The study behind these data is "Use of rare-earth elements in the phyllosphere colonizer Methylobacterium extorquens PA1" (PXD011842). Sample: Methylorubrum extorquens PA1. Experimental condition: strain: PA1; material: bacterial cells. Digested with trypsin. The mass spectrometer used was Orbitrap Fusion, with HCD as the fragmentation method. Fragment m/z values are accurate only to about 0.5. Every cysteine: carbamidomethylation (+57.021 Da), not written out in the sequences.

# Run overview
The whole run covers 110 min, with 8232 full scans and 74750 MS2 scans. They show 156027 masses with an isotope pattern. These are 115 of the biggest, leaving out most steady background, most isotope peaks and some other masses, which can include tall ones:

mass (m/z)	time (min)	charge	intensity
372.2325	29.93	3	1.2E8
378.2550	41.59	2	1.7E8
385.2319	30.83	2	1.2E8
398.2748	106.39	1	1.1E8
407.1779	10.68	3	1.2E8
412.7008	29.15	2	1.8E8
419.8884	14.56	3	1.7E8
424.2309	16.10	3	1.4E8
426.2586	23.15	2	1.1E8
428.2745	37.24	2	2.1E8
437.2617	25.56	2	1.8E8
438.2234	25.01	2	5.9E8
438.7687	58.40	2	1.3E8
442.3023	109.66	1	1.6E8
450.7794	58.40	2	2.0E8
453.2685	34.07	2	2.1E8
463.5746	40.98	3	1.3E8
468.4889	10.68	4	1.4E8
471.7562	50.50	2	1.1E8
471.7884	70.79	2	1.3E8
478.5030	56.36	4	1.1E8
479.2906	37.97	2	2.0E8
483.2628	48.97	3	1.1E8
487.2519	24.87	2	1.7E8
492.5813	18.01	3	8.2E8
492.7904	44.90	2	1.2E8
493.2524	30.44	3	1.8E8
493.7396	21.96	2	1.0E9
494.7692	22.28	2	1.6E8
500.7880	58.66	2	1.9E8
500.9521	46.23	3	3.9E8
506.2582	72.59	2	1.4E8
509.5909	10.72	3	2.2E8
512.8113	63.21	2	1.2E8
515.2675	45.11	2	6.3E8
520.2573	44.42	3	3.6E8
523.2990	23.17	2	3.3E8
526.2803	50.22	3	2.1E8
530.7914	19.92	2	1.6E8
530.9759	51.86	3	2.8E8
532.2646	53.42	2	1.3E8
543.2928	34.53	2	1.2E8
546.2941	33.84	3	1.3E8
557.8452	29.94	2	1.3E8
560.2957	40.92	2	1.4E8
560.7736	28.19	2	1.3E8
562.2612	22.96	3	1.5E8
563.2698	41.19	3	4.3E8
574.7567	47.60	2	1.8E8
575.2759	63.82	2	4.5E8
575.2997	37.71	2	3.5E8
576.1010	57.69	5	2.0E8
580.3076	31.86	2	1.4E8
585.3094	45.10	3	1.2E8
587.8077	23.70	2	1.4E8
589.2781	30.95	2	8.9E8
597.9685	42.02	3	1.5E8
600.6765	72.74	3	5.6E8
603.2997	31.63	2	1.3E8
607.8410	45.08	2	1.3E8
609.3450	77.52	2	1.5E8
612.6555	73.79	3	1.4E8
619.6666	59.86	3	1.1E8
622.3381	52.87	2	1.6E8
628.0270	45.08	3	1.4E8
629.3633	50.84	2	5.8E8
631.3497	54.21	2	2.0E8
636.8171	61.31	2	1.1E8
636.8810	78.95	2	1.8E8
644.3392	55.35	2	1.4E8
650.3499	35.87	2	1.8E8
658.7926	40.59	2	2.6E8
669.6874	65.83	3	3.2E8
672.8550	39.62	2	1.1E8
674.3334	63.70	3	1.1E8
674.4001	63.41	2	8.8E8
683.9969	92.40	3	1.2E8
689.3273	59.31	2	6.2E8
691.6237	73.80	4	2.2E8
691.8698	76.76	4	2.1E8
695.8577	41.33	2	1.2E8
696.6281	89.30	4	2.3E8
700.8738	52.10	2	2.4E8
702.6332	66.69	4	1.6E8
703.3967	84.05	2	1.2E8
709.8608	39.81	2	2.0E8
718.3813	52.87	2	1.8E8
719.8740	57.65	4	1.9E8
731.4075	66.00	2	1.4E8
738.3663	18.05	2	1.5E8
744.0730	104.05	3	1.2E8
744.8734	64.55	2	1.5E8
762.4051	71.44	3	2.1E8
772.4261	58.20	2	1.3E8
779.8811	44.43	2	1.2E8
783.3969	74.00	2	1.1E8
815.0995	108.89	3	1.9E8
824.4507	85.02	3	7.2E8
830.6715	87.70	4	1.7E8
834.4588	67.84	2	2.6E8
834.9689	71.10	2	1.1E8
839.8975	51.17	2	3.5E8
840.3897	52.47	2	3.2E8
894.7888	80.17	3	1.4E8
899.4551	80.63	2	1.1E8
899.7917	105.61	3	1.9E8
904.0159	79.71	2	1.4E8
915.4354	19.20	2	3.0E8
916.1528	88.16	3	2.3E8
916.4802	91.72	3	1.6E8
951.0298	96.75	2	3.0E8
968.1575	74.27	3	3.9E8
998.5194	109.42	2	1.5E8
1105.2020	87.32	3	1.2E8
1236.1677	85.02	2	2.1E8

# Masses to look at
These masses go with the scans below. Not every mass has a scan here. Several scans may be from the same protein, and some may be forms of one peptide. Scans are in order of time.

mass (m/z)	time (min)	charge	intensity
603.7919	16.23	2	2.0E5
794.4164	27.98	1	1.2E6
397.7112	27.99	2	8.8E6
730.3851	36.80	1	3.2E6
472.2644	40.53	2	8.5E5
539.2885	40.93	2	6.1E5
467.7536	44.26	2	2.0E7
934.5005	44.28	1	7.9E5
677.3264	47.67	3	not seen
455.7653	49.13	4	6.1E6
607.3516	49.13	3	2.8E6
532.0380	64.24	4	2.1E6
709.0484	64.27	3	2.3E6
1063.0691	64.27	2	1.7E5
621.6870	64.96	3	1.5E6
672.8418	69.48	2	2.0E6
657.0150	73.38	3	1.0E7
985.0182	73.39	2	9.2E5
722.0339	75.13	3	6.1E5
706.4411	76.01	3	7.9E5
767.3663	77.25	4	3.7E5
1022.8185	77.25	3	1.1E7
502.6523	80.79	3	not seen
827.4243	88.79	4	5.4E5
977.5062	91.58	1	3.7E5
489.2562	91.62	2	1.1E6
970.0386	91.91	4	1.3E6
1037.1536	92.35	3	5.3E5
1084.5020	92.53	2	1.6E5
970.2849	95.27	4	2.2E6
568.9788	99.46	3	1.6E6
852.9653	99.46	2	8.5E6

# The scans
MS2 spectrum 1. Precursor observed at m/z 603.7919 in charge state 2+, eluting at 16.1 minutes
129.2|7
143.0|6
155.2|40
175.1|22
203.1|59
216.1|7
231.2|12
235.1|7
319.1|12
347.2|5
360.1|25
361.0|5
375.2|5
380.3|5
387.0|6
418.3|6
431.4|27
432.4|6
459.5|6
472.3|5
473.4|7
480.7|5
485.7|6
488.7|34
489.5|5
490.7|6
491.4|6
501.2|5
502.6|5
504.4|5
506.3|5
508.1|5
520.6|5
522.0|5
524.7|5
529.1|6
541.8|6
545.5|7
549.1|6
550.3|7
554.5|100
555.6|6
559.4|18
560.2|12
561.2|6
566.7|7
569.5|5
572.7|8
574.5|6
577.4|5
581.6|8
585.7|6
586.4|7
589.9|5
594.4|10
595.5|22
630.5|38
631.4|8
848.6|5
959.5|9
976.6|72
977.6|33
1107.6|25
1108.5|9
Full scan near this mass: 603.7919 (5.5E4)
Plausible peptides:
  ETEVGSSVWGR (confidence 0.45)
  something else (confidence 0.55)
Peaks accounted for:
mz,ion
175.1,y1
203.1,a2
231.2,b2
360.1,b3
361.0,b3 isotope
418.3,y3
431.4,a4
488.7,y9++
959.5,y9-NH3
976.6,y9
977.6,y9 isotope

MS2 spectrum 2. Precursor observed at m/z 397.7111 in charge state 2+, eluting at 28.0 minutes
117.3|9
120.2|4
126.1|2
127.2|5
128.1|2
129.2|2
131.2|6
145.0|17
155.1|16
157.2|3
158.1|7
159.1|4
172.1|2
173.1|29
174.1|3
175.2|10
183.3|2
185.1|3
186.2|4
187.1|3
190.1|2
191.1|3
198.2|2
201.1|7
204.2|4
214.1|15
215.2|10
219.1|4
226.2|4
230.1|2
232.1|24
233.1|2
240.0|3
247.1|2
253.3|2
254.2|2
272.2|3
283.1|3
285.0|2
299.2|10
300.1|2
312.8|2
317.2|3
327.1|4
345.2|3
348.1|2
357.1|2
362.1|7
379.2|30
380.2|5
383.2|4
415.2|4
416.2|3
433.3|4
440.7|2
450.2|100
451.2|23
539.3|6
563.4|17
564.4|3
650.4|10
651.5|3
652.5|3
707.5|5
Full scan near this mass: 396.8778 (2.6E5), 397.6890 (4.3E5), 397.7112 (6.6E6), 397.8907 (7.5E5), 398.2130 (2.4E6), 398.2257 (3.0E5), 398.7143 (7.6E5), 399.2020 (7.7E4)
Plausible peptides:
  SGSIAFGR (confidence 0.99)
Peaks accounted for:
mz,ion
117.3,a2
127.2,b2-H2O
145.0,b2
157.2,y1-H2O
158.1,y1-NH3
175.2,y1
204.2,a3
214.1,b3-H2O or y2-H2O
232.1,b3 or y2
327.1,b4-H2O
345.2,b4
379.2,y3
380.2,y3 isotope
433.3,y4-NH3
450.2,y4
451.2,y4 isotope
563.4,y5 or b6
650.4,y6
651.5,y6 isotope
707.5,y7

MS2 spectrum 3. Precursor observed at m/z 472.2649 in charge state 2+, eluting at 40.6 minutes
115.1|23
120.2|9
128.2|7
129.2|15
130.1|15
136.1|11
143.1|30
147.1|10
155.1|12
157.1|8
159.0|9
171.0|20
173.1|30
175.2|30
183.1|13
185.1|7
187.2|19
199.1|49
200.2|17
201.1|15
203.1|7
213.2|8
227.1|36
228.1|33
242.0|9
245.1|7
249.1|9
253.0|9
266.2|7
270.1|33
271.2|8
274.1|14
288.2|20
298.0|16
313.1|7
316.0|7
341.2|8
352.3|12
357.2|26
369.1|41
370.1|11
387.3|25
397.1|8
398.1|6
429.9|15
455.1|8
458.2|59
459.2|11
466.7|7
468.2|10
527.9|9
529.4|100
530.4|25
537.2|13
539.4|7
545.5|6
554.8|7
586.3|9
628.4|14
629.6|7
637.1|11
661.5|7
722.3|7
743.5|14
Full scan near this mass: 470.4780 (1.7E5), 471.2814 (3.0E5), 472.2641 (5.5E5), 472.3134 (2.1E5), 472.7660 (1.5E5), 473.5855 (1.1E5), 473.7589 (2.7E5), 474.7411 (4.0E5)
Plausible peptides:
  EADVAAVIR (confidence 0.99)
Peaks accounted for:
mz,ion
157.1,y1-H2O
173.1,a2
175.2,y1
183.1,b2-H2O
201.1,b2
288.2,y2
298.0,b3-H2O
316.0,b3
387.3,y3
458.2,y4
459.2,y4 isotope
468.2,b5-H2O
529.4,y5
530.4,y5 isotope
628.4,y6
629.6,y6 isotope
743.5,y7

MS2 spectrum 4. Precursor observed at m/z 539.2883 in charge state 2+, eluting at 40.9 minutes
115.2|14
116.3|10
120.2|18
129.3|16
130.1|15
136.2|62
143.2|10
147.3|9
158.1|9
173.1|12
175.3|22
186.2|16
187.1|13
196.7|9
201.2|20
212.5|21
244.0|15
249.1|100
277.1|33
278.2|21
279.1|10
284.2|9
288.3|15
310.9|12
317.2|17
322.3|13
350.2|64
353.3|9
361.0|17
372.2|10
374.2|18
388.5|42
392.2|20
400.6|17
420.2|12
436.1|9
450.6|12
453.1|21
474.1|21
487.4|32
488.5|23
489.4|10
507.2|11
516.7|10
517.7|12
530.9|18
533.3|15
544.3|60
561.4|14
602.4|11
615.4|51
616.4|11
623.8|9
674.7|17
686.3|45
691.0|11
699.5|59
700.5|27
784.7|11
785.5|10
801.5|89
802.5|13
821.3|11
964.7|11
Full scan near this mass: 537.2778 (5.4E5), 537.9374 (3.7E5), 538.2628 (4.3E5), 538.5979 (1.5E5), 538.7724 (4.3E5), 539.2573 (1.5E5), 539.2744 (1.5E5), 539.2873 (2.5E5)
Plausible peptides:
  LYDAAGLGAAR (confidence 0.99)
Peaks accounted for:
mz,ion
136.2,Y immonium
158.1,y1-NH3
175.3,y1
249.1,a2
277.1,b2
317.2,y3
374.2,y4 or b3-H2O
392.2,b3
487.4,y5
544.3,y6
615.4,y7
616.4,y7 isotope
686.3,y8
801.5,y9
802.5,y9 isotope
964.7,y10

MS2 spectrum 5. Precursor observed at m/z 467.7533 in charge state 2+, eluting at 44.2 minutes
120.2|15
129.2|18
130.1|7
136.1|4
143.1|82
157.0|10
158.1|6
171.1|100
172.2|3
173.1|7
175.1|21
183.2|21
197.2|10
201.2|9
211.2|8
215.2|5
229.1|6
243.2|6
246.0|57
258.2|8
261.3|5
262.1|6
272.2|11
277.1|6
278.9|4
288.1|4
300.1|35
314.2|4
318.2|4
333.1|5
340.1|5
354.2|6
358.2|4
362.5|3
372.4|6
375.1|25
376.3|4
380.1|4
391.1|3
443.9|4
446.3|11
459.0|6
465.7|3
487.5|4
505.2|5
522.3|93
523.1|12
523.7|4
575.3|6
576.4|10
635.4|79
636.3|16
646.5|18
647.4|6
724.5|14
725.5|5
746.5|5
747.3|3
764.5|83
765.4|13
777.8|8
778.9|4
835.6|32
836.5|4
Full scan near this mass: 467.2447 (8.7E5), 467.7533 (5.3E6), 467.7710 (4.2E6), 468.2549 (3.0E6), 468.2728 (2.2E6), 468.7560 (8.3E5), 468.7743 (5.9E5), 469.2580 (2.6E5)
Plausible peptides:
  VAELFEAR (confidence 0.99)
Peaks accounted for:
mz,ion
120.2,F immonium
143.1,a2
157.0,y1-H2O
171.1,b2
175.1,y1
229.1,y2-NH3
246.0,y2
272.2,a3
300.1,b3
358.2,y3-NH3
375.1,y3
376.3,y3 isotope
505.2,y4-NH3
522.3,y4
635.4,y5
636.3,y5 isotope
746.5,y6-H2O
764.5,y6
765.4,y6 isotope
835.6,y7
836.5,y7 isotope

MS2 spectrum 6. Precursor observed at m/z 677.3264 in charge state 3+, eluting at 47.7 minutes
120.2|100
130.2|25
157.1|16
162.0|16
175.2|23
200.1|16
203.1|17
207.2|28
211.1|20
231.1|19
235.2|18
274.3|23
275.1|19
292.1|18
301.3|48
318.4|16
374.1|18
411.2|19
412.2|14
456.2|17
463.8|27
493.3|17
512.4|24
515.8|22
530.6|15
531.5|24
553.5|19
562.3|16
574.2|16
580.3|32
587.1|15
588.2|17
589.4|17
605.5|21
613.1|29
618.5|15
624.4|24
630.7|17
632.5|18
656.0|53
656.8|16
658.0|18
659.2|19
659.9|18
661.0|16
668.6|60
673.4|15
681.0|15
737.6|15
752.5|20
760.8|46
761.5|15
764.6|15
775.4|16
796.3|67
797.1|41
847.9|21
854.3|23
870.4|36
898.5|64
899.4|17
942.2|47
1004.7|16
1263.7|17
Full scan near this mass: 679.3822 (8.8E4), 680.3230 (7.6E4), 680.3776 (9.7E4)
Plausible peptides:
  FSGFAEQSTAQDACAALKK (confidence 0.99)
Peaks accounted for:
mz,ion
120.2,F immonium
130.2,y1-NH3
207.2,a2
235.2,b2
292.1,b3
411.2,a4
512.4,y5-H2O
531.5,y15+++
632.5,y12++
673.4,y6-NH3
760.8,y14++
761.5,y7
796.3,y15++
854.3,b8
870.4,y16++
898.5,y17++
942.2,y18++
1263.7,y12

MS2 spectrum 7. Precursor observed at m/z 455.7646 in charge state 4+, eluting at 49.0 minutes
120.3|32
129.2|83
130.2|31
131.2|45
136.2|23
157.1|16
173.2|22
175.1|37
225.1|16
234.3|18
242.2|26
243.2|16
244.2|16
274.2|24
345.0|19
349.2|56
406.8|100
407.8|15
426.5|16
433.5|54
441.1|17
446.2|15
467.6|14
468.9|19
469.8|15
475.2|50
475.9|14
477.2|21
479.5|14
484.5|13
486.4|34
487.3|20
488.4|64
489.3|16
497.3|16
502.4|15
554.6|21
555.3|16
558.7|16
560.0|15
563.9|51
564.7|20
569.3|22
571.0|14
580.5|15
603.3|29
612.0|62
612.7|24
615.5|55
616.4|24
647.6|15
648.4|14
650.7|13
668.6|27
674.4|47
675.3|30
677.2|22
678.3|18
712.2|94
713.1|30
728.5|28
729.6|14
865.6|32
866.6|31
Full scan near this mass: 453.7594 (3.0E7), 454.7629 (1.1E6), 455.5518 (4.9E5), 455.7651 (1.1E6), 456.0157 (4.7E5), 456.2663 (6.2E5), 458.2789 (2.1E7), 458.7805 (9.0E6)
Plausible peptides:
  LQGVSINDKHIEVIVR (confidence 0.99)
Peaks accounted for:
mz,ion
157.1,y1-H2O
175.1,y1
242.2,b2
274.2,y2
433.5,y7++
475.2,y12+++
486.4,y4
497.3,y8++
555.3,y9++
612.0,y10++
615.5,y5
616.4,y5 isotope
668.6,y11++
712.2,y12++
728.5,y6
729.6,y6 isotope
865.6,y7

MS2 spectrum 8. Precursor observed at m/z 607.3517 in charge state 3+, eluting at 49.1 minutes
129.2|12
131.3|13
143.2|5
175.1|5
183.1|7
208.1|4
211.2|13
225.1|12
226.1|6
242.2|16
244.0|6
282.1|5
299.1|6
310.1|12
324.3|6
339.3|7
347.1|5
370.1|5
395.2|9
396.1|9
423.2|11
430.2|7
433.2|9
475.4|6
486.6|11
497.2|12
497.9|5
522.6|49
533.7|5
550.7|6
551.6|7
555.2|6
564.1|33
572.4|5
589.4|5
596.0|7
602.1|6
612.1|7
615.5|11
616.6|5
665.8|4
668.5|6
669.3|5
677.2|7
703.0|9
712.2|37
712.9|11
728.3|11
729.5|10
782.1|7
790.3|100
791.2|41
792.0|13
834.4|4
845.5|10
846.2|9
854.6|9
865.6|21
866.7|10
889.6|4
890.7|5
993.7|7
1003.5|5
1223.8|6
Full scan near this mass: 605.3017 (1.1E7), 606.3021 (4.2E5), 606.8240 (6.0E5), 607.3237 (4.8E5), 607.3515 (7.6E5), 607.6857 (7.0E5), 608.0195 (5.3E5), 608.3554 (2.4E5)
Same neutral mass as scan 7, at another charge and at about the same time. Shared peaks include that scan's y5, y6, y7, y7++, y8++, y9++, y10++ and y12++.
Plausible peptides:
  LQGVSINDKHIEVIVR (confidence 0.99)
Peaks accounted for:
mz,ion
175.1,y1
225.1,b2-NH3
242.2,b2
299.1,b3
433.2,y7++
486.6,y4
497.2,y8++
555.2,y9++
564.1,y15-H2O+++ or y15-NH3+++
612.1,y10++
615.5,y5
616.6,y5 isotope
703.0,y12-H2O++
712.2,y12++
728.3,y6
790.3,y14++
865.6,y7
866.7,y7 isotope
993.7,y8

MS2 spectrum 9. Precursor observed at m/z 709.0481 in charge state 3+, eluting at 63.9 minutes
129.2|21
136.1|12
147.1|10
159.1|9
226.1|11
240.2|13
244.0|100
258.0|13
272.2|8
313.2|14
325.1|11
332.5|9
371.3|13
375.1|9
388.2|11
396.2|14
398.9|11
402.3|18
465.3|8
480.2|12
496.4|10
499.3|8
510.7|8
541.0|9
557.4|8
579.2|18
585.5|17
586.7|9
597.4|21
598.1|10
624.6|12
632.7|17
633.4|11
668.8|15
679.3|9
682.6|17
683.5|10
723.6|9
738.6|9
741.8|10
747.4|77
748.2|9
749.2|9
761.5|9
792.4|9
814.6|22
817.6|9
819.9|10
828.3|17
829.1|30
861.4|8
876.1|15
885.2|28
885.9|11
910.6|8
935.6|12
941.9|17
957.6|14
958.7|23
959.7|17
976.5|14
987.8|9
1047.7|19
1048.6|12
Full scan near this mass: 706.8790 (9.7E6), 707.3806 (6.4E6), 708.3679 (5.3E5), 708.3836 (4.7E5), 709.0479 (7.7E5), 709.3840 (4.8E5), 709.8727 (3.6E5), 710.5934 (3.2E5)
Plausible peptides:
  RLTLTPHDGSDAVEYLIPK (confidence 0.99)
Peaks accounted for:
mz,ion
129.2,a1 or y1-H2O
136.1,Y immonium
147.1,y1
244.0,y2
371.3,b3
496.4,b9++
585.5,b5
597.4,b11++
633.4,y5
682.6,b13++ or b6
747.4,b14++
861.4,y7
885.2,b16++
941.9,b17++
1047.7,y9
1048.6,y9 isotope

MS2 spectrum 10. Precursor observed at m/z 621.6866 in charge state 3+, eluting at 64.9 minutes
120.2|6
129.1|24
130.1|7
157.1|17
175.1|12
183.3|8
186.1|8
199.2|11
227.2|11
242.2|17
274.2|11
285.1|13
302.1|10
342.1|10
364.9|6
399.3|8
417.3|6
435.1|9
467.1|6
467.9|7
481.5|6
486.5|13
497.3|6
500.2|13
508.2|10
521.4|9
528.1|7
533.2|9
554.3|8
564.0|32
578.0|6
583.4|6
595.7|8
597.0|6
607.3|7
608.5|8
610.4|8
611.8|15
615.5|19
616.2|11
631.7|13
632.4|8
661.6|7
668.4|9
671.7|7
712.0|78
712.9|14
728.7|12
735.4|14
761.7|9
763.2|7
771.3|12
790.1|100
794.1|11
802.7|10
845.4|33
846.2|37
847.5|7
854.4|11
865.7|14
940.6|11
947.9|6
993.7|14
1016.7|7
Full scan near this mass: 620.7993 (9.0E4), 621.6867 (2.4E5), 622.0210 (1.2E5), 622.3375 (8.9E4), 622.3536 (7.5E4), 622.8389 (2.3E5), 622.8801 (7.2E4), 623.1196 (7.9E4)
Relative to scan 8, the neutral mass is about 43.00 Da heavier. Shared peaks include that scan's y5, y6, y7, y8, y8++, y10++, y12++ and y14++. Shifted by that mass: that scan's b2 to 285.1, b3 to 342.1.
Plausible peptides:
  [+43.0058]-LQGVSINDKHIEVIVR (confidence 0.90)
Peaks accounted for:
mz,ion
129.1,a1
157.1,b1
175.1,y1
274.2,y2
285.1,b2
342.1,b3
486.5,y4
497.3,y8++
500.2,b9++ or a5
508.2,y13+++
528.1,b5
564.0,b15+++
611.8,y10++
615.5,y5
668.4,y11++
712.0,y12++
728.7,y6
761.7,y13++
790.1,y14++
845.4,b15++
847.5,y7-H2O
854.4,y15++
865.7,y7
993.7,y8

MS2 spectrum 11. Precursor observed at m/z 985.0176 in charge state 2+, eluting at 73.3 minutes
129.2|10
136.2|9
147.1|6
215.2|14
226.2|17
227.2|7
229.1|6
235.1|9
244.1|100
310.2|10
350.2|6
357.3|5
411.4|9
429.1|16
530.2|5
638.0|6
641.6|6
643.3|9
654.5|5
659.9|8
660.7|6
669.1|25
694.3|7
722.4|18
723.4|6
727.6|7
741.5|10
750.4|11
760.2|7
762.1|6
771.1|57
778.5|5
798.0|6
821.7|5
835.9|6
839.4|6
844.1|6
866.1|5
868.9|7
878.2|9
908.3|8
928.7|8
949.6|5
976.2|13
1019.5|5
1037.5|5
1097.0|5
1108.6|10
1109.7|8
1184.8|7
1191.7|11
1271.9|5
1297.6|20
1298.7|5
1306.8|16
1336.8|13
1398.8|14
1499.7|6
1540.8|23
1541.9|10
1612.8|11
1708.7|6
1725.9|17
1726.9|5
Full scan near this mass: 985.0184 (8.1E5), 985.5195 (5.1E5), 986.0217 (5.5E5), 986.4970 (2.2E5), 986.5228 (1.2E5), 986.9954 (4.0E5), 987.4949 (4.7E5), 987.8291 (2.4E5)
Compared with scan 9, this peptide measures about 156.10 Da lighter. Shared peaks include that scan's y1 and y2. Moved by the same mass, divided by the ion's charge: scan 9's b3 to 215.2 (b2 here), b14++ to 669.1 (b13++ here).
Plausible peptides:
  LTLTPHDGSDAVEYLIPK (confidence 0.99)
Peaks accounted for:
mz,ion
129.2,y1-H2O
136.2,Y immonium
147.1,y1
215.2,b2
226.2,y2-H2O
244.1,y2
310.2,b3-H2O
357.3,y3
411.4,b4-H2O
659.9,b13-H2O++
669.1,b13++
722.4,y13++
750.4,a7
762.1,y14-H2O++
771.1,y14++
778.5,b7
821.7,y15++
878.2,y16++
928.7,y17++
976.2,precursor-H2O++
1019.5,b10-H2O
1037.5,b10
1108.6,b11
1109.7,b11 isotope
1191.7,y11
1306.8,y12
1336.8,b13
1499.7,b14
1540.8,y14
1541.9,y14 isotope
1612.8,b15
1725.9,b16
1726.9,b16 isotope

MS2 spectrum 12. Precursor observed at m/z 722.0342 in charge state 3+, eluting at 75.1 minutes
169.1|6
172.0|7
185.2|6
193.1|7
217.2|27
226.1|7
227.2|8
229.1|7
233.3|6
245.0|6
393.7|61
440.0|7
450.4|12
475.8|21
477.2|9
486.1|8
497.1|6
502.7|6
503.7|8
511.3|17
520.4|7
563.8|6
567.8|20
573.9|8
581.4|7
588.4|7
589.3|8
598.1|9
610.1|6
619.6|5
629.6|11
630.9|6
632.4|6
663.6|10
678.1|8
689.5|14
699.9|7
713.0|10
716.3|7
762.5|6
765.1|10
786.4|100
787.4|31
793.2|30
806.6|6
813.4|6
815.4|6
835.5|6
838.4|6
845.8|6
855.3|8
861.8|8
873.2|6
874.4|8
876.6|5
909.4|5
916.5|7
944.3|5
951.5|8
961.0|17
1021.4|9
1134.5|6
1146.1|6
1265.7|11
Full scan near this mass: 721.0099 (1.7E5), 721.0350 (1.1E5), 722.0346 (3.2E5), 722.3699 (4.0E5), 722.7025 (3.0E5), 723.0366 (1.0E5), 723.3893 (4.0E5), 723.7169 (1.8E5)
Plausible peptides:
  MIPWEHLDTAAIPGEAGSLR (confidence 0.90)
Peaks accounted for:
mz,ion
217.2,a2
227.2,b2-H2O
245.0,b2
393.7,y8++
450.4,y9++
477.2,y10-H2O++ or y10-NH3++
598.1,b10++
629.6,y13++
632.4,y6
689.5,y7
786.4,y8
787.4,y8 isotope
961.0,y18++
1265.7,b11

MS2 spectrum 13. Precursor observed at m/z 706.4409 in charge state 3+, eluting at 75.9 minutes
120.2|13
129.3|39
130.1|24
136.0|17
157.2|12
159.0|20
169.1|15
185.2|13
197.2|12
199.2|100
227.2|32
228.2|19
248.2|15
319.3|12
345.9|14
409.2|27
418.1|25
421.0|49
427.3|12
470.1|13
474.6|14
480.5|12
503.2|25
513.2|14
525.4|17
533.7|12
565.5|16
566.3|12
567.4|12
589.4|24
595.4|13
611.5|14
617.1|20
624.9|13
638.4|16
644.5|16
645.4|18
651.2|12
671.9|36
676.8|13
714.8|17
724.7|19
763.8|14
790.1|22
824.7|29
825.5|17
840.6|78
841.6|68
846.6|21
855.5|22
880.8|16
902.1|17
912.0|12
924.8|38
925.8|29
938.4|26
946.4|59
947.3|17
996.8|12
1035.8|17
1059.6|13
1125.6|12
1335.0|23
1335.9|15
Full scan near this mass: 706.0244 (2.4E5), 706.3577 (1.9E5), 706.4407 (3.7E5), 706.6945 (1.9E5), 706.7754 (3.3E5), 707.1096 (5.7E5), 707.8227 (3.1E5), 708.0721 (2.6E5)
Plausible peptides:
  LLAEGK[+43.0058]KPIQGVPVLLGITK (confidence 0.30)
  [+43.0058]-LLAEGKKPIQGVPVLLGITK (confidence 0.30)
  LLAEGKK[+43.0058]PIQGVPVLLGITK (confidence 0.15)
  something else (confidence 0.25)
The site of the modification is ambiguous.
Peaks accounted for under the best match:
mz,ion
129.3,y1-H2O
199.2,a2
227.2,b2
248.2,y2
418.1,y4
421.0,y8++
427.3,b4
638.4,b6-NH3
644.5,y6
840.6,y8
946.4,y18++
996.8,y10
1335.0,y13
1335.9,y13 isotope

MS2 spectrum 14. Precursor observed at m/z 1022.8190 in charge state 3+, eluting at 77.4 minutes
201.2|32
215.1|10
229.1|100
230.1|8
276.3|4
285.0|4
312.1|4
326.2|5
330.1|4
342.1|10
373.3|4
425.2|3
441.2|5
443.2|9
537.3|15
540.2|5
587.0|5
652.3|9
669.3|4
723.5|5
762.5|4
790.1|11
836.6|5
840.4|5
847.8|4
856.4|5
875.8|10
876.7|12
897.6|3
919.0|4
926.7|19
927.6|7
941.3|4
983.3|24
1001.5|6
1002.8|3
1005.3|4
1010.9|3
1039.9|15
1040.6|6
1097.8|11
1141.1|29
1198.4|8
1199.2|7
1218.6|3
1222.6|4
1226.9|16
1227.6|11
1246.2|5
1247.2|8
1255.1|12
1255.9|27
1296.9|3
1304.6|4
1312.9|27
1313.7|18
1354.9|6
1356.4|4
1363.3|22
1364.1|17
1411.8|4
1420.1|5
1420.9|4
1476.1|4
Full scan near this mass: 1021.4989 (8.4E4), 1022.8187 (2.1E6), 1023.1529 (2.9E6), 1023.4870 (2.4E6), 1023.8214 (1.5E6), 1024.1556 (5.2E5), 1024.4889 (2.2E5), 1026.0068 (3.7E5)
Plausible peptides:
  VEITDGGDSDILTGDQIDRTELADFNEK (confidence 0.99)
Peaks accounted for:
mz,ion
201.2,a2
229.1,b2
276.3,y2
342.1,b3
373.3,y3-NH3
425.2,b4-H2O
443.2,b4
537.3,y4
540.2,b5-H2O
652.3,y5
669.3,y11++
790.1,y13++
875.8,y15++
926.7,y16++
983.3,y17++
1039.9,y18++
1199.2,b23-H2O++
1222.6,y10
1226.9,y22++
1246.2,y23-H2O++
1255.1,y23++
1312.9,y24++
1363.3,y25++
1420.1,y26++

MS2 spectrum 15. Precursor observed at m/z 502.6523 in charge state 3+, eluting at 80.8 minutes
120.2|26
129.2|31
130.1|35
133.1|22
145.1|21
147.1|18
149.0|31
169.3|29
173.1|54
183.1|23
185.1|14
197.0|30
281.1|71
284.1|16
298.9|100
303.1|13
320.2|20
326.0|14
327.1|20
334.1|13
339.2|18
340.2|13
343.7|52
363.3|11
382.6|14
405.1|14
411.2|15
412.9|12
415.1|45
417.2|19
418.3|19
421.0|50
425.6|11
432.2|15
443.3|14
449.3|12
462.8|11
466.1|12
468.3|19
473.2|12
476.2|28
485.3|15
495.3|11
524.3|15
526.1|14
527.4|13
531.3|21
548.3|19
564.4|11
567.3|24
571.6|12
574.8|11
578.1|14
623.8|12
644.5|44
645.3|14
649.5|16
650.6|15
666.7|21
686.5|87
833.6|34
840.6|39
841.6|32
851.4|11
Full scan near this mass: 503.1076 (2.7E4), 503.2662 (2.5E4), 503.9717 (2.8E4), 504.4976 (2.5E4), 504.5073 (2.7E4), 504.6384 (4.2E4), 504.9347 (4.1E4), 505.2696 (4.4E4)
Plausible peptides:
  K[+43.0058]PIQGVPVLLGITK (confidence 0.45)
  [+43.0058]-KPIQGVPVLLGITK (confidence 0.15)
  something else (confidence 0.40)
The site of the modification is ambiguous.
Peaks accounted for under the best match:
mz,ion
129.2,y1-H2O
130.1,y1-NH3
147.1,y1
418.3,y4
421.0,y8++
432.2,b8++
531.3,y5
567.3,b5
644.5,y6
645.3,y6 isotope
840.6,y8

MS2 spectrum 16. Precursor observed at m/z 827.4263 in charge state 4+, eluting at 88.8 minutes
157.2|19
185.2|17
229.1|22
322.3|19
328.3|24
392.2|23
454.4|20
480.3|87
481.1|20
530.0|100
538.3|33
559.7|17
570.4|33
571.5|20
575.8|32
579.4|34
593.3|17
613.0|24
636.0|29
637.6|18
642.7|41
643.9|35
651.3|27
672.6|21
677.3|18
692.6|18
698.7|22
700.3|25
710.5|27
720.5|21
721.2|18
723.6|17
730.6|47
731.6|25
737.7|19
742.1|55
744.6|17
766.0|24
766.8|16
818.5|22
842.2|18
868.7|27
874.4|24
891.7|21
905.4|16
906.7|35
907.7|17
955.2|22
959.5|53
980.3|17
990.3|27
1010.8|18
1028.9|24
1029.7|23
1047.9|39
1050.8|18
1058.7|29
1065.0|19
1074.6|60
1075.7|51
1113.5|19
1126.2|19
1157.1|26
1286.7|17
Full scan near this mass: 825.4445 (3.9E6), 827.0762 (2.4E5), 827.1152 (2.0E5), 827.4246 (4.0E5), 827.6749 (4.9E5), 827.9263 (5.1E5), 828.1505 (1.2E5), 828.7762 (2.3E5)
Plausible peptides: no confident match

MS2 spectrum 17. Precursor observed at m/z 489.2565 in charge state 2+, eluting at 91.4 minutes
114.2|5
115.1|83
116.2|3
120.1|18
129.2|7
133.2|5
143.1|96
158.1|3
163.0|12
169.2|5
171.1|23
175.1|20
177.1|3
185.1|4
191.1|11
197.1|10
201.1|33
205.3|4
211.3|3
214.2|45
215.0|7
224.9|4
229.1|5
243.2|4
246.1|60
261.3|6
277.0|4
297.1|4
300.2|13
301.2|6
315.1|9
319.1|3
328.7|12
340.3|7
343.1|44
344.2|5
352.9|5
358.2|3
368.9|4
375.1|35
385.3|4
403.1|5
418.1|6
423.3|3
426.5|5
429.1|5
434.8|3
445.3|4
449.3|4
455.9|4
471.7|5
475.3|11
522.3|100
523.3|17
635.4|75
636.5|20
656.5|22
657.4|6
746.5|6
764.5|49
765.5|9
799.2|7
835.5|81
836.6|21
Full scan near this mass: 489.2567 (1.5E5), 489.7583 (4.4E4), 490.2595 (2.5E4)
Compared with scan 5, the neutral mass is about 43.01 Da heavier. Recurring here: scan 5's y1, y2, y3, y4, y5, y6 and y7. Shifted by that mass: scan 5's b2 to 214.2, b3 to 343.1.
Plausible peptides:
  [+43.0058]-VAELFEAR (confidence 0.90)
Peaks accounted for:
mz,ion
115.1,a1
120.1,F immonium
143.1,b1
158.1,y1-NH3
175.1,y1
197.1,b2-NH3
214.2,b2
246.1,y2
315.1,a3
343.1,b3
358.2,y3-NH3
375.1,y3
522.3,y4
523.3,y4 isotope
635.4,y5
636.5,y5 isotope
764.5,y6
765.5,y6 isotope
835.5,y7
836.6,y7 isotope

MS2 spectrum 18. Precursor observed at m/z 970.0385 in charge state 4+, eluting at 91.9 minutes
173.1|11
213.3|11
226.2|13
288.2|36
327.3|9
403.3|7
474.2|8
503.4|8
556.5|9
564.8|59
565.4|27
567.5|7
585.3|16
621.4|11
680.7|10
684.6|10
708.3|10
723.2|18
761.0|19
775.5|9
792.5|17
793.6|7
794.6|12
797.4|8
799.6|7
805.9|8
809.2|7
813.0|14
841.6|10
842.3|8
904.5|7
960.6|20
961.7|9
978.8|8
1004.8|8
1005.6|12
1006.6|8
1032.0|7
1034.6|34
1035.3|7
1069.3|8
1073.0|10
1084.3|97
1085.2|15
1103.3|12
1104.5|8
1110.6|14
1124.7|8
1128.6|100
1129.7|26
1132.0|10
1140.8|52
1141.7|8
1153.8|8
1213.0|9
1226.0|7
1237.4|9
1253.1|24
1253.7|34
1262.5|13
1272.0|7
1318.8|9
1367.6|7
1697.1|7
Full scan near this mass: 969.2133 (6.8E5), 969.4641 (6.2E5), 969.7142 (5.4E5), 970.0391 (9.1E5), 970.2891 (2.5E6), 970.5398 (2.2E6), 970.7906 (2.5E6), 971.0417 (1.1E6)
Plausible peptides:
  VLTEAAVNGKVDTLDGLKENVIVGSLIPAGTGSLAADIR (confidence 0.90)
Peaks accounted for:
mz,ion
213.3,b2
288.2,y2
403.3,y3
474.2,y4
564.8,y12++
567.5,b6-H2O
585.3,b6
621.4,y13++
723.2,b21+++
761.0,b22+++
792.5,b16++
799.6,y17++
813.0,b24+++
960.6,y10
961.7,y10 isotope
1034.6,b20++
1084.3,b21++
1110.6,y12-H2O
1128.6,y12
1129.7,y12 isotope
1140.8,b22++
1262.5,b25++
1318.8,b26++
1697.1,b17

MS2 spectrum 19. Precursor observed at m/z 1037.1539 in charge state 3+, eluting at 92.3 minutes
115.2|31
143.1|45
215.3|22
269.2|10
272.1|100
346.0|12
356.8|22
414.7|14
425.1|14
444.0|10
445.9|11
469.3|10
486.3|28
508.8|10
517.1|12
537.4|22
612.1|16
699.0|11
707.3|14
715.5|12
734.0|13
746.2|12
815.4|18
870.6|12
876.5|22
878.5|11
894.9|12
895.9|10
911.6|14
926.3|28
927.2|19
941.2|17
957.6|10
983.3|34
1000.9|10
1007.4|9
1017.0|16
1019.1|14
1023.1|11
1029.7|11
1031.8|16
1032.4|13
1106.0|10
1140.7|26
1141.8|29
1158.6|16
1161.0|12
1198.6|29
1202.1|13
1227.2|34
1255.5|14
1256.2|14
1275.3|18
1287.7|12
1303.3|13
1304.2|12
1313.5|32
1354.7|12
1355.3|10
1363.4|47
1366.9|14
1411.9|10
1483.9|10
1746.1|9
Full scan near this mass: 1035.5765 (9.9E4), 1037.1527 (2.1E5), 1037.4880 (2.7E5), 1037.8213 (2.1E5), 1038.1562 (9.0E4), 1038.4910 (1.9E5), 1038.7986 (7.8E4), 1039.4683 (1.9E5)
Plausible peptides:
  [+43.0058]-VEITDGGDSDILTGDQIDRTELADFNEK (confidence 0.40)
  something else (confidence 0.60)
Peaks accounted for:
mz,ion
115.2,a1
143.1,b1
269.2,y4++
272.1,b2
486.3,b4
537.4,y4
612.1,y10++ or y16-H2O+++
715.5,b7
926.3,y16++
983.3,y17++
1032.4,b10
1140.7,y20++
1198.6,y21++
1255.5,y23++
1363.4,y25++

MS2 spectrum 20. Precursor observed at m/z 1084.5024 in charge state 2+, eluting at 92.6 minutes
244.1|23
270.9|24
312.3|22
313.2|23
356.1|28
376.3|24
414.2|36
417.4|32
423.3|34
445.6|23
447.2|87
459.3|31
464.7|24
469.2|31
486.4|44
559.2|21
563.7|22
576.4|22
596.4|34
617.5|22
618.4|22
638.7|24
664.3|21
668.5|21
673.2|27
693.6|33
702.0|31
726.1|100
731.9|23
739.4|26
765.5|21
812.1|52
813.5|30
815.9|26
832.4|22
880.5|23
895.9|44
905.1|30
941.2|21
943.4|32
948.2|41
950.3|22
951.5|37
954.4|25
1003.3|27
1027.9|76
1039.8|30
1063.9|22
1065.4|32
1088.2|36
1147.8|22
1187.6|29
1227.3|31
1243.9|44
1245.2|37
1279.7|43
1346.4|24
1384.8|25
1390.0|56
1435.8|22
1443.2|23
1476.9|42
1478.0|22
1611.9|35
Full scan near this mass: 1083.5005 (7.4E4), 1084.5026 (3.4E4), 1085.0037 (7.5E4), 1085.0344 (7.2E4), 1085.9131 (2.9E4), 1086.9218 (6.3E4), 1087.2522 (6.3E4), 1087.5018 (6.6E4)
Plausible peptides:
  PTVFLDCDGVLADFDAGAER (confidence 0.90)
Peaks accounted for:
mz,ion
668.5,y13++
673.2,b6
739.4,y14-H2O++
765.5,y7
880.5,y8
948.2,b8
951.5,y9

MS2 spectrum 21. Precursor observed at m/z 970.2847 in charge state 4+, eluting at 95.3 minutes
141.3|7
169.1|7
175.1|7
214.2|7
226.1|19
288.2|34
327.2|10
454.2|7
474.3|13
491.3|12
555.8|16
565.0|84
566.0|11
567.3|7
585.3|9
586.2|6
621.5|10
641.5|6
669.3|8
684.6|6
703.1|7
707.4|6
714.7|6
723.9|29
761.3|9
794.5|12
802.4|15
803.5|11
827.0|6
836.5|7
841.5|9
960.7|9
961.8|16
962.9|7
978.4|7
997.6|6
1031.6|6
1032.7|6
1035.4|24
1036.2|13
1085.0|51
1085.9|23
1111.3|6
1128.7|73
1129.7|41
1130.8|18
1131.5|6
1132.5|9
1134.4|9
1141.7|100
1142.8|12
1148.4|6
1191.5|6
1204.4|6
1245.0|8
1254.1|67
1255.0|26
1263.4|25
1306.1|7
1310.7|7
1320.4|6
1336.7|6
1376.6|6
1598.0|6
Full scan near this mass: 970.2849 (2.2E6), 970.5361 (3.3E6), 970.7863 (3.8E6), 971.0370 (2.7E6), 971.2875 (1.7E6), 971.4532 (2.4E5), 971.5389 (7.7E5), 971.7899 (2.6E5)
Relative to scan 18, the neutral mass is about 0.98 Da heavier. The peaks in common include that scan's b6, b22+++, y2, y4, y10, y12, y12++ and y13++.
Plausible peptides:
  VLTEAAVN[+0.9840]GKVDTLDGLKENVIVGSLIPAGTGSLAADIR (confidence 0.60)
  VLTEAAVNGKVDTLDGLKEN[+0.9840]VIVGSLIPAGTGSLAADIR (confidence 0.10)
  something else (confidence 0.30)
The site of the modification is ambiguous.
Peaks accounted for under the best match:
mz,ion
175.1,y1
288.2,y2
474.3,y4
565.0,y12++
567.3,b6-H2O
585.3,b6
621.5,y13++
761.3,b22+++
794.5,b23+++
802.4,y8
960.7,y10
978.4,b19++
1031.6,y11
1035.4,b20++
1085.0,b21++
1128.7,y12
1129.7,y12 isotope
1132.5,b22-H2O++ or b22-NH3++
1254.1,b25-H2O++ or b25-NH3++
1336.7,y14-H2O

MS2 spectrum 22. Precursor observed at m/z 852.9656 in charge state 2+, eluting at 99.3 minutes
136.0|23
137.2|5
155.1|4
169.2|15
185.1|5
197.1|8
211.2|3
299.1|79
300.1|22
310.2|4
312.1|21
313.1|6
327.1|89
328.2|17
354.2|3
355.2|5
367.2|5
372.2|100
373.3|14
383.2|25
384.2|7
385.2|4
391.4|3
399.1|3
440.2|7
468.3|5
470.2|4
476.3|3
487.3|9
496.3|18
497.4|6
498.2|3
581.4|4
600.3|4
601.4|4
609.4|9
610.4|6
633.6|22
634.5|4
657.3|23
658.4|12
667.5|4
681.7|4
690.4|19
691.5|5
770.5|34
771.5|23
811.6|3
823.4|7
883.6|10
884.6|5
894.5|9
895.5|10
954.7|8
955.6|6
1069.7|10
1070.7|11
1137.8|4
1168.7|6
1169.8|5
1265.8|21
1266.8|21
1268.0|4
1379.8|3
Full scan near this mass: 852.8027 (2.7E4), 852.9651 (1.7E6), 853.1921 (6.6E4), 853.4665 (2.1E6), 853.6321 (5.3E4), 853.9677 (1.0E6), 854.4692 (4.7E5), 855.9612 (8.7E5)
Plausible peptides:
  YYLPVDAIIGLDPGAK (confidence 0.99)
Peaks accounted for:
mz,ion
299.1,a2
327.1,b2
354.2,y4-H2O
355.2,y4-NH3
372.2,y4
373.3,y4 isotope
440.2,b3
470.2,y5-NH3
487.3,y5
600.3,y6
633.6,y13++
657.3,y7
658.4,y7 isotope
770.5,y8
883.6,y9
884.6,y9 isotope
954.7,y10
955.6,y10 isotope
1069.7,y11
1168.7,y12
1169.8,y12 isotope
1265.8,y13

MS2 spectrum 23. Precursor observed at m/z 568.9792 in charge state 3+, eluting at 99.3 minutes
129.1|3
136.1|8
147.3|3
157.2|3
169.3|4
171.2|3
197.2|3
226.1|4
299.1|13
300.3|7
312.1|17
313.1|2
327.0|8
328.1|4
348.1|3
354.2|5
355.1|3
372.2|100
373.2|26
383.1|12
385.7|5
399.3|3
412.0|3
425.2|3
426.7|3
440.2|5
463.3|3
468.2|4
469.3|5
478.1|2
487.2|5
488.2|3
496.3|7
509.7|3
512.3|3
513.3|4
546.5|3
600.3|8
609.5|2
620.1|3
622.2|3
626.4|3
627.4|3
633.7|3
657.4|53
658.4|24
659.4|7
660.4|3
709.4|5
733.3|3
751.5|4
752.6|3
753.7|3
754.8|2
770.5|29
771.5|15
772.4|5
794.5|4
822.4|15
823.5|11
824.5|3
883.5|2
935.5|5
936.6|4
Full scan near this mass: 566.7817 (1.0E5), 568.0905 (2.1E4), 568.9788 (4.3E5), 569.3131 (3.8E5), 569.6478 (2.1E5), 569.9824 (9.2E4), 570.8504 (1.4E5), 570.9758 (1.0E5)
The same neutral mass as scan 22, at another charge and at about the same time. The peaks in common include scan 22's b3, y4, y5, y6, y7, y8 and y9.
Plausible peptides:
  YYLPVDAIIGLDPGAK (confidence 0.99)
Peaks accounted for:
mz,ion
136.1,Y immonium
147.3,y1
299.1,a2
354.2,y4-H2O
372.2,y4
373.2,y4 isotope
385.7,y8++
440.2,b3
487.2,y5
600.3,y6
657.4,y7
658.4,y7 isotope
733.3,b6-H2O
770.5,y8
822.4,b7
883.5,y9
935.5,b8

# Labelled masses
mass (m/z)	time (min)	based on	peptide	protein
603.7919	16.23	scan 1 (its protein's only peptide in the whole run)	ETEVGSSVWGR (only a guess)	HTH araC/xylS-type domain-containing protein (A0A1S1P7Q3), if the peptide is right (rests on one peptide)
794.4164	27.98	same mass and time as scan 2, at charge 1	SGSIAFGR	rpoC
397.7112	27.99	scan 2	SGSIAFGR	rpoC
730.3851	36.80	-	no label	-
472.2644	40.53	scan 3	EADVAAVIR	Spermidine synthase (A0AAX3WKH5)
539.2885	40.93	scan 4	LYDAAGLGAAR	Spermidine synthase (A0AAX3WKH5)
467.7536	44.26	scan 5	VAELFEAR	rpoC
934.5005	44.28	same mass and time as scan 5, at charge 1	VAELFEAR	rpoC
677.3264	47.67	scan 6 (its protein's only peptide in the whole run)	FSGFAEQSTAQDACAALKK	D-alanyl-D-alanine carboxypeptidase (A0AAX3WEG7) (rests on one peptide)
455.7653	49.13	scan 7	LQGVSINDKHIEVIVR	rpoC
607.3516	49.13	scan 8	LQGVSINDKHIEVIVR	rpoC
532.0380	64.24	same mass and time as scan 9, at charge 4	RLTLTPHDGSDAVEYLIPK	rpoC
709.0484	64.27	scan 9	RLTLTPHDGSDAVEYLIPK	rpoC
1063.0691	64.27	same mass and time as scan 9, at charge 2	RLTLTPHDGSDAVEYLIPK	rpoC
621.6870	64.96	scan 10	[+43.0058]-LQGVSINDKHIEVIVR	rpoC
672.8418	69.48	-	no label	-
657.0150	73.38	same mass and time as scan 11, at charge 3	LTLTPHDGSDAVEYLIPK	rpoC
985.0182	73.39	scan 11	LTLTPHDGSDAVEYLIPK	rpoC
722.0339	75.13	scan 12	MIPWEHLDTAAIPGEAGSLR	Spermidine synthase (A0AAX3WKH5)
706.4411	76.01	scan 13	LLAEGK[+43.0058]KPIQGVPVLLGITK (only a guess)	rpoC, if the peptide is right
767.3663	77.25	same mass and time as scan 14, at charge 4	VEITDGGDSDILTGDQIDRTELADFNEK	rpoC
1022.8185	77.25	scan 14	VEITDGGDSDILTGDQIDRTELADFNEK	rpoC
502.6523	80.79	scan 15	K[+43.0058]PIQGVPVLLGITK (only a guess)	rpoC, if the peptide is right
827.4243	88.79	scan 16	no label	-
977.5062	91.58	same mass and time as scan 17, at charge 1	[+43.0058]-VAELFEAR	rpoC
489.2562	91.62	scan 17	[+43.0058]-VAELFEAR	rpoC
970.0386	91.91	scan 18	VLTEAAVNGKVDTLDGLKENVIVGSLIPAGTGSLAADIR	rpoC
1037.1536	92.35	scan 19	[+43.0058]-VEITDGGDSDILTGDQIDRTELADFNEK (only a guess)	rpoC, if the peptide is right
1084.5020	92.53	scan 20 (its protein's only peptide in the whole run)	PTVFLDCDGVLADFDAGAER	5' nucleotidase, deoxy (Pyrimidine), cytosolic type C protein (NT5C) (A0AAX3WI80) (rests on one peptide)
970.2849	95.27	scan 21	VLTEAAVN[+0.9840]GKVDTLDGLKENVIVGSLIPAGTGSLAADIR (uncertain)	rpoC, if the peptide is right
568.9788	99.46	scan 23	YYLPVDAIIGLDPGAK	rpoC
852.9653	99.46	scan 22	YYLPVDAIIGLDPGAK	rpoC

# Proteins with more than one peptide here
- Scans 2, 5, 7, 8, 9, 10, 11, 14, 17, 18, 22 and 23: 8 peptides of DNA-directed RNA polymerase subunit beta' (rpoC, A9W8N9, Methylorubrum extorquens). These scans cover residues 1101-1116, 1143-1150, 1162-1169, 1176-1194, 1245-1260, 1266-1293 and 1333-1371 of its 1405 residues. Scans 13, 15, 19 and 21 may belong here too.
- Scans 3, 4 and 12: 3 peptides of Spermidine synthase (KEC54_10645, A0AAX3WKH5, Methylorubrum extorquens). These scans cover residues 1-20, 123-131 and 159-169 of its 222 residues.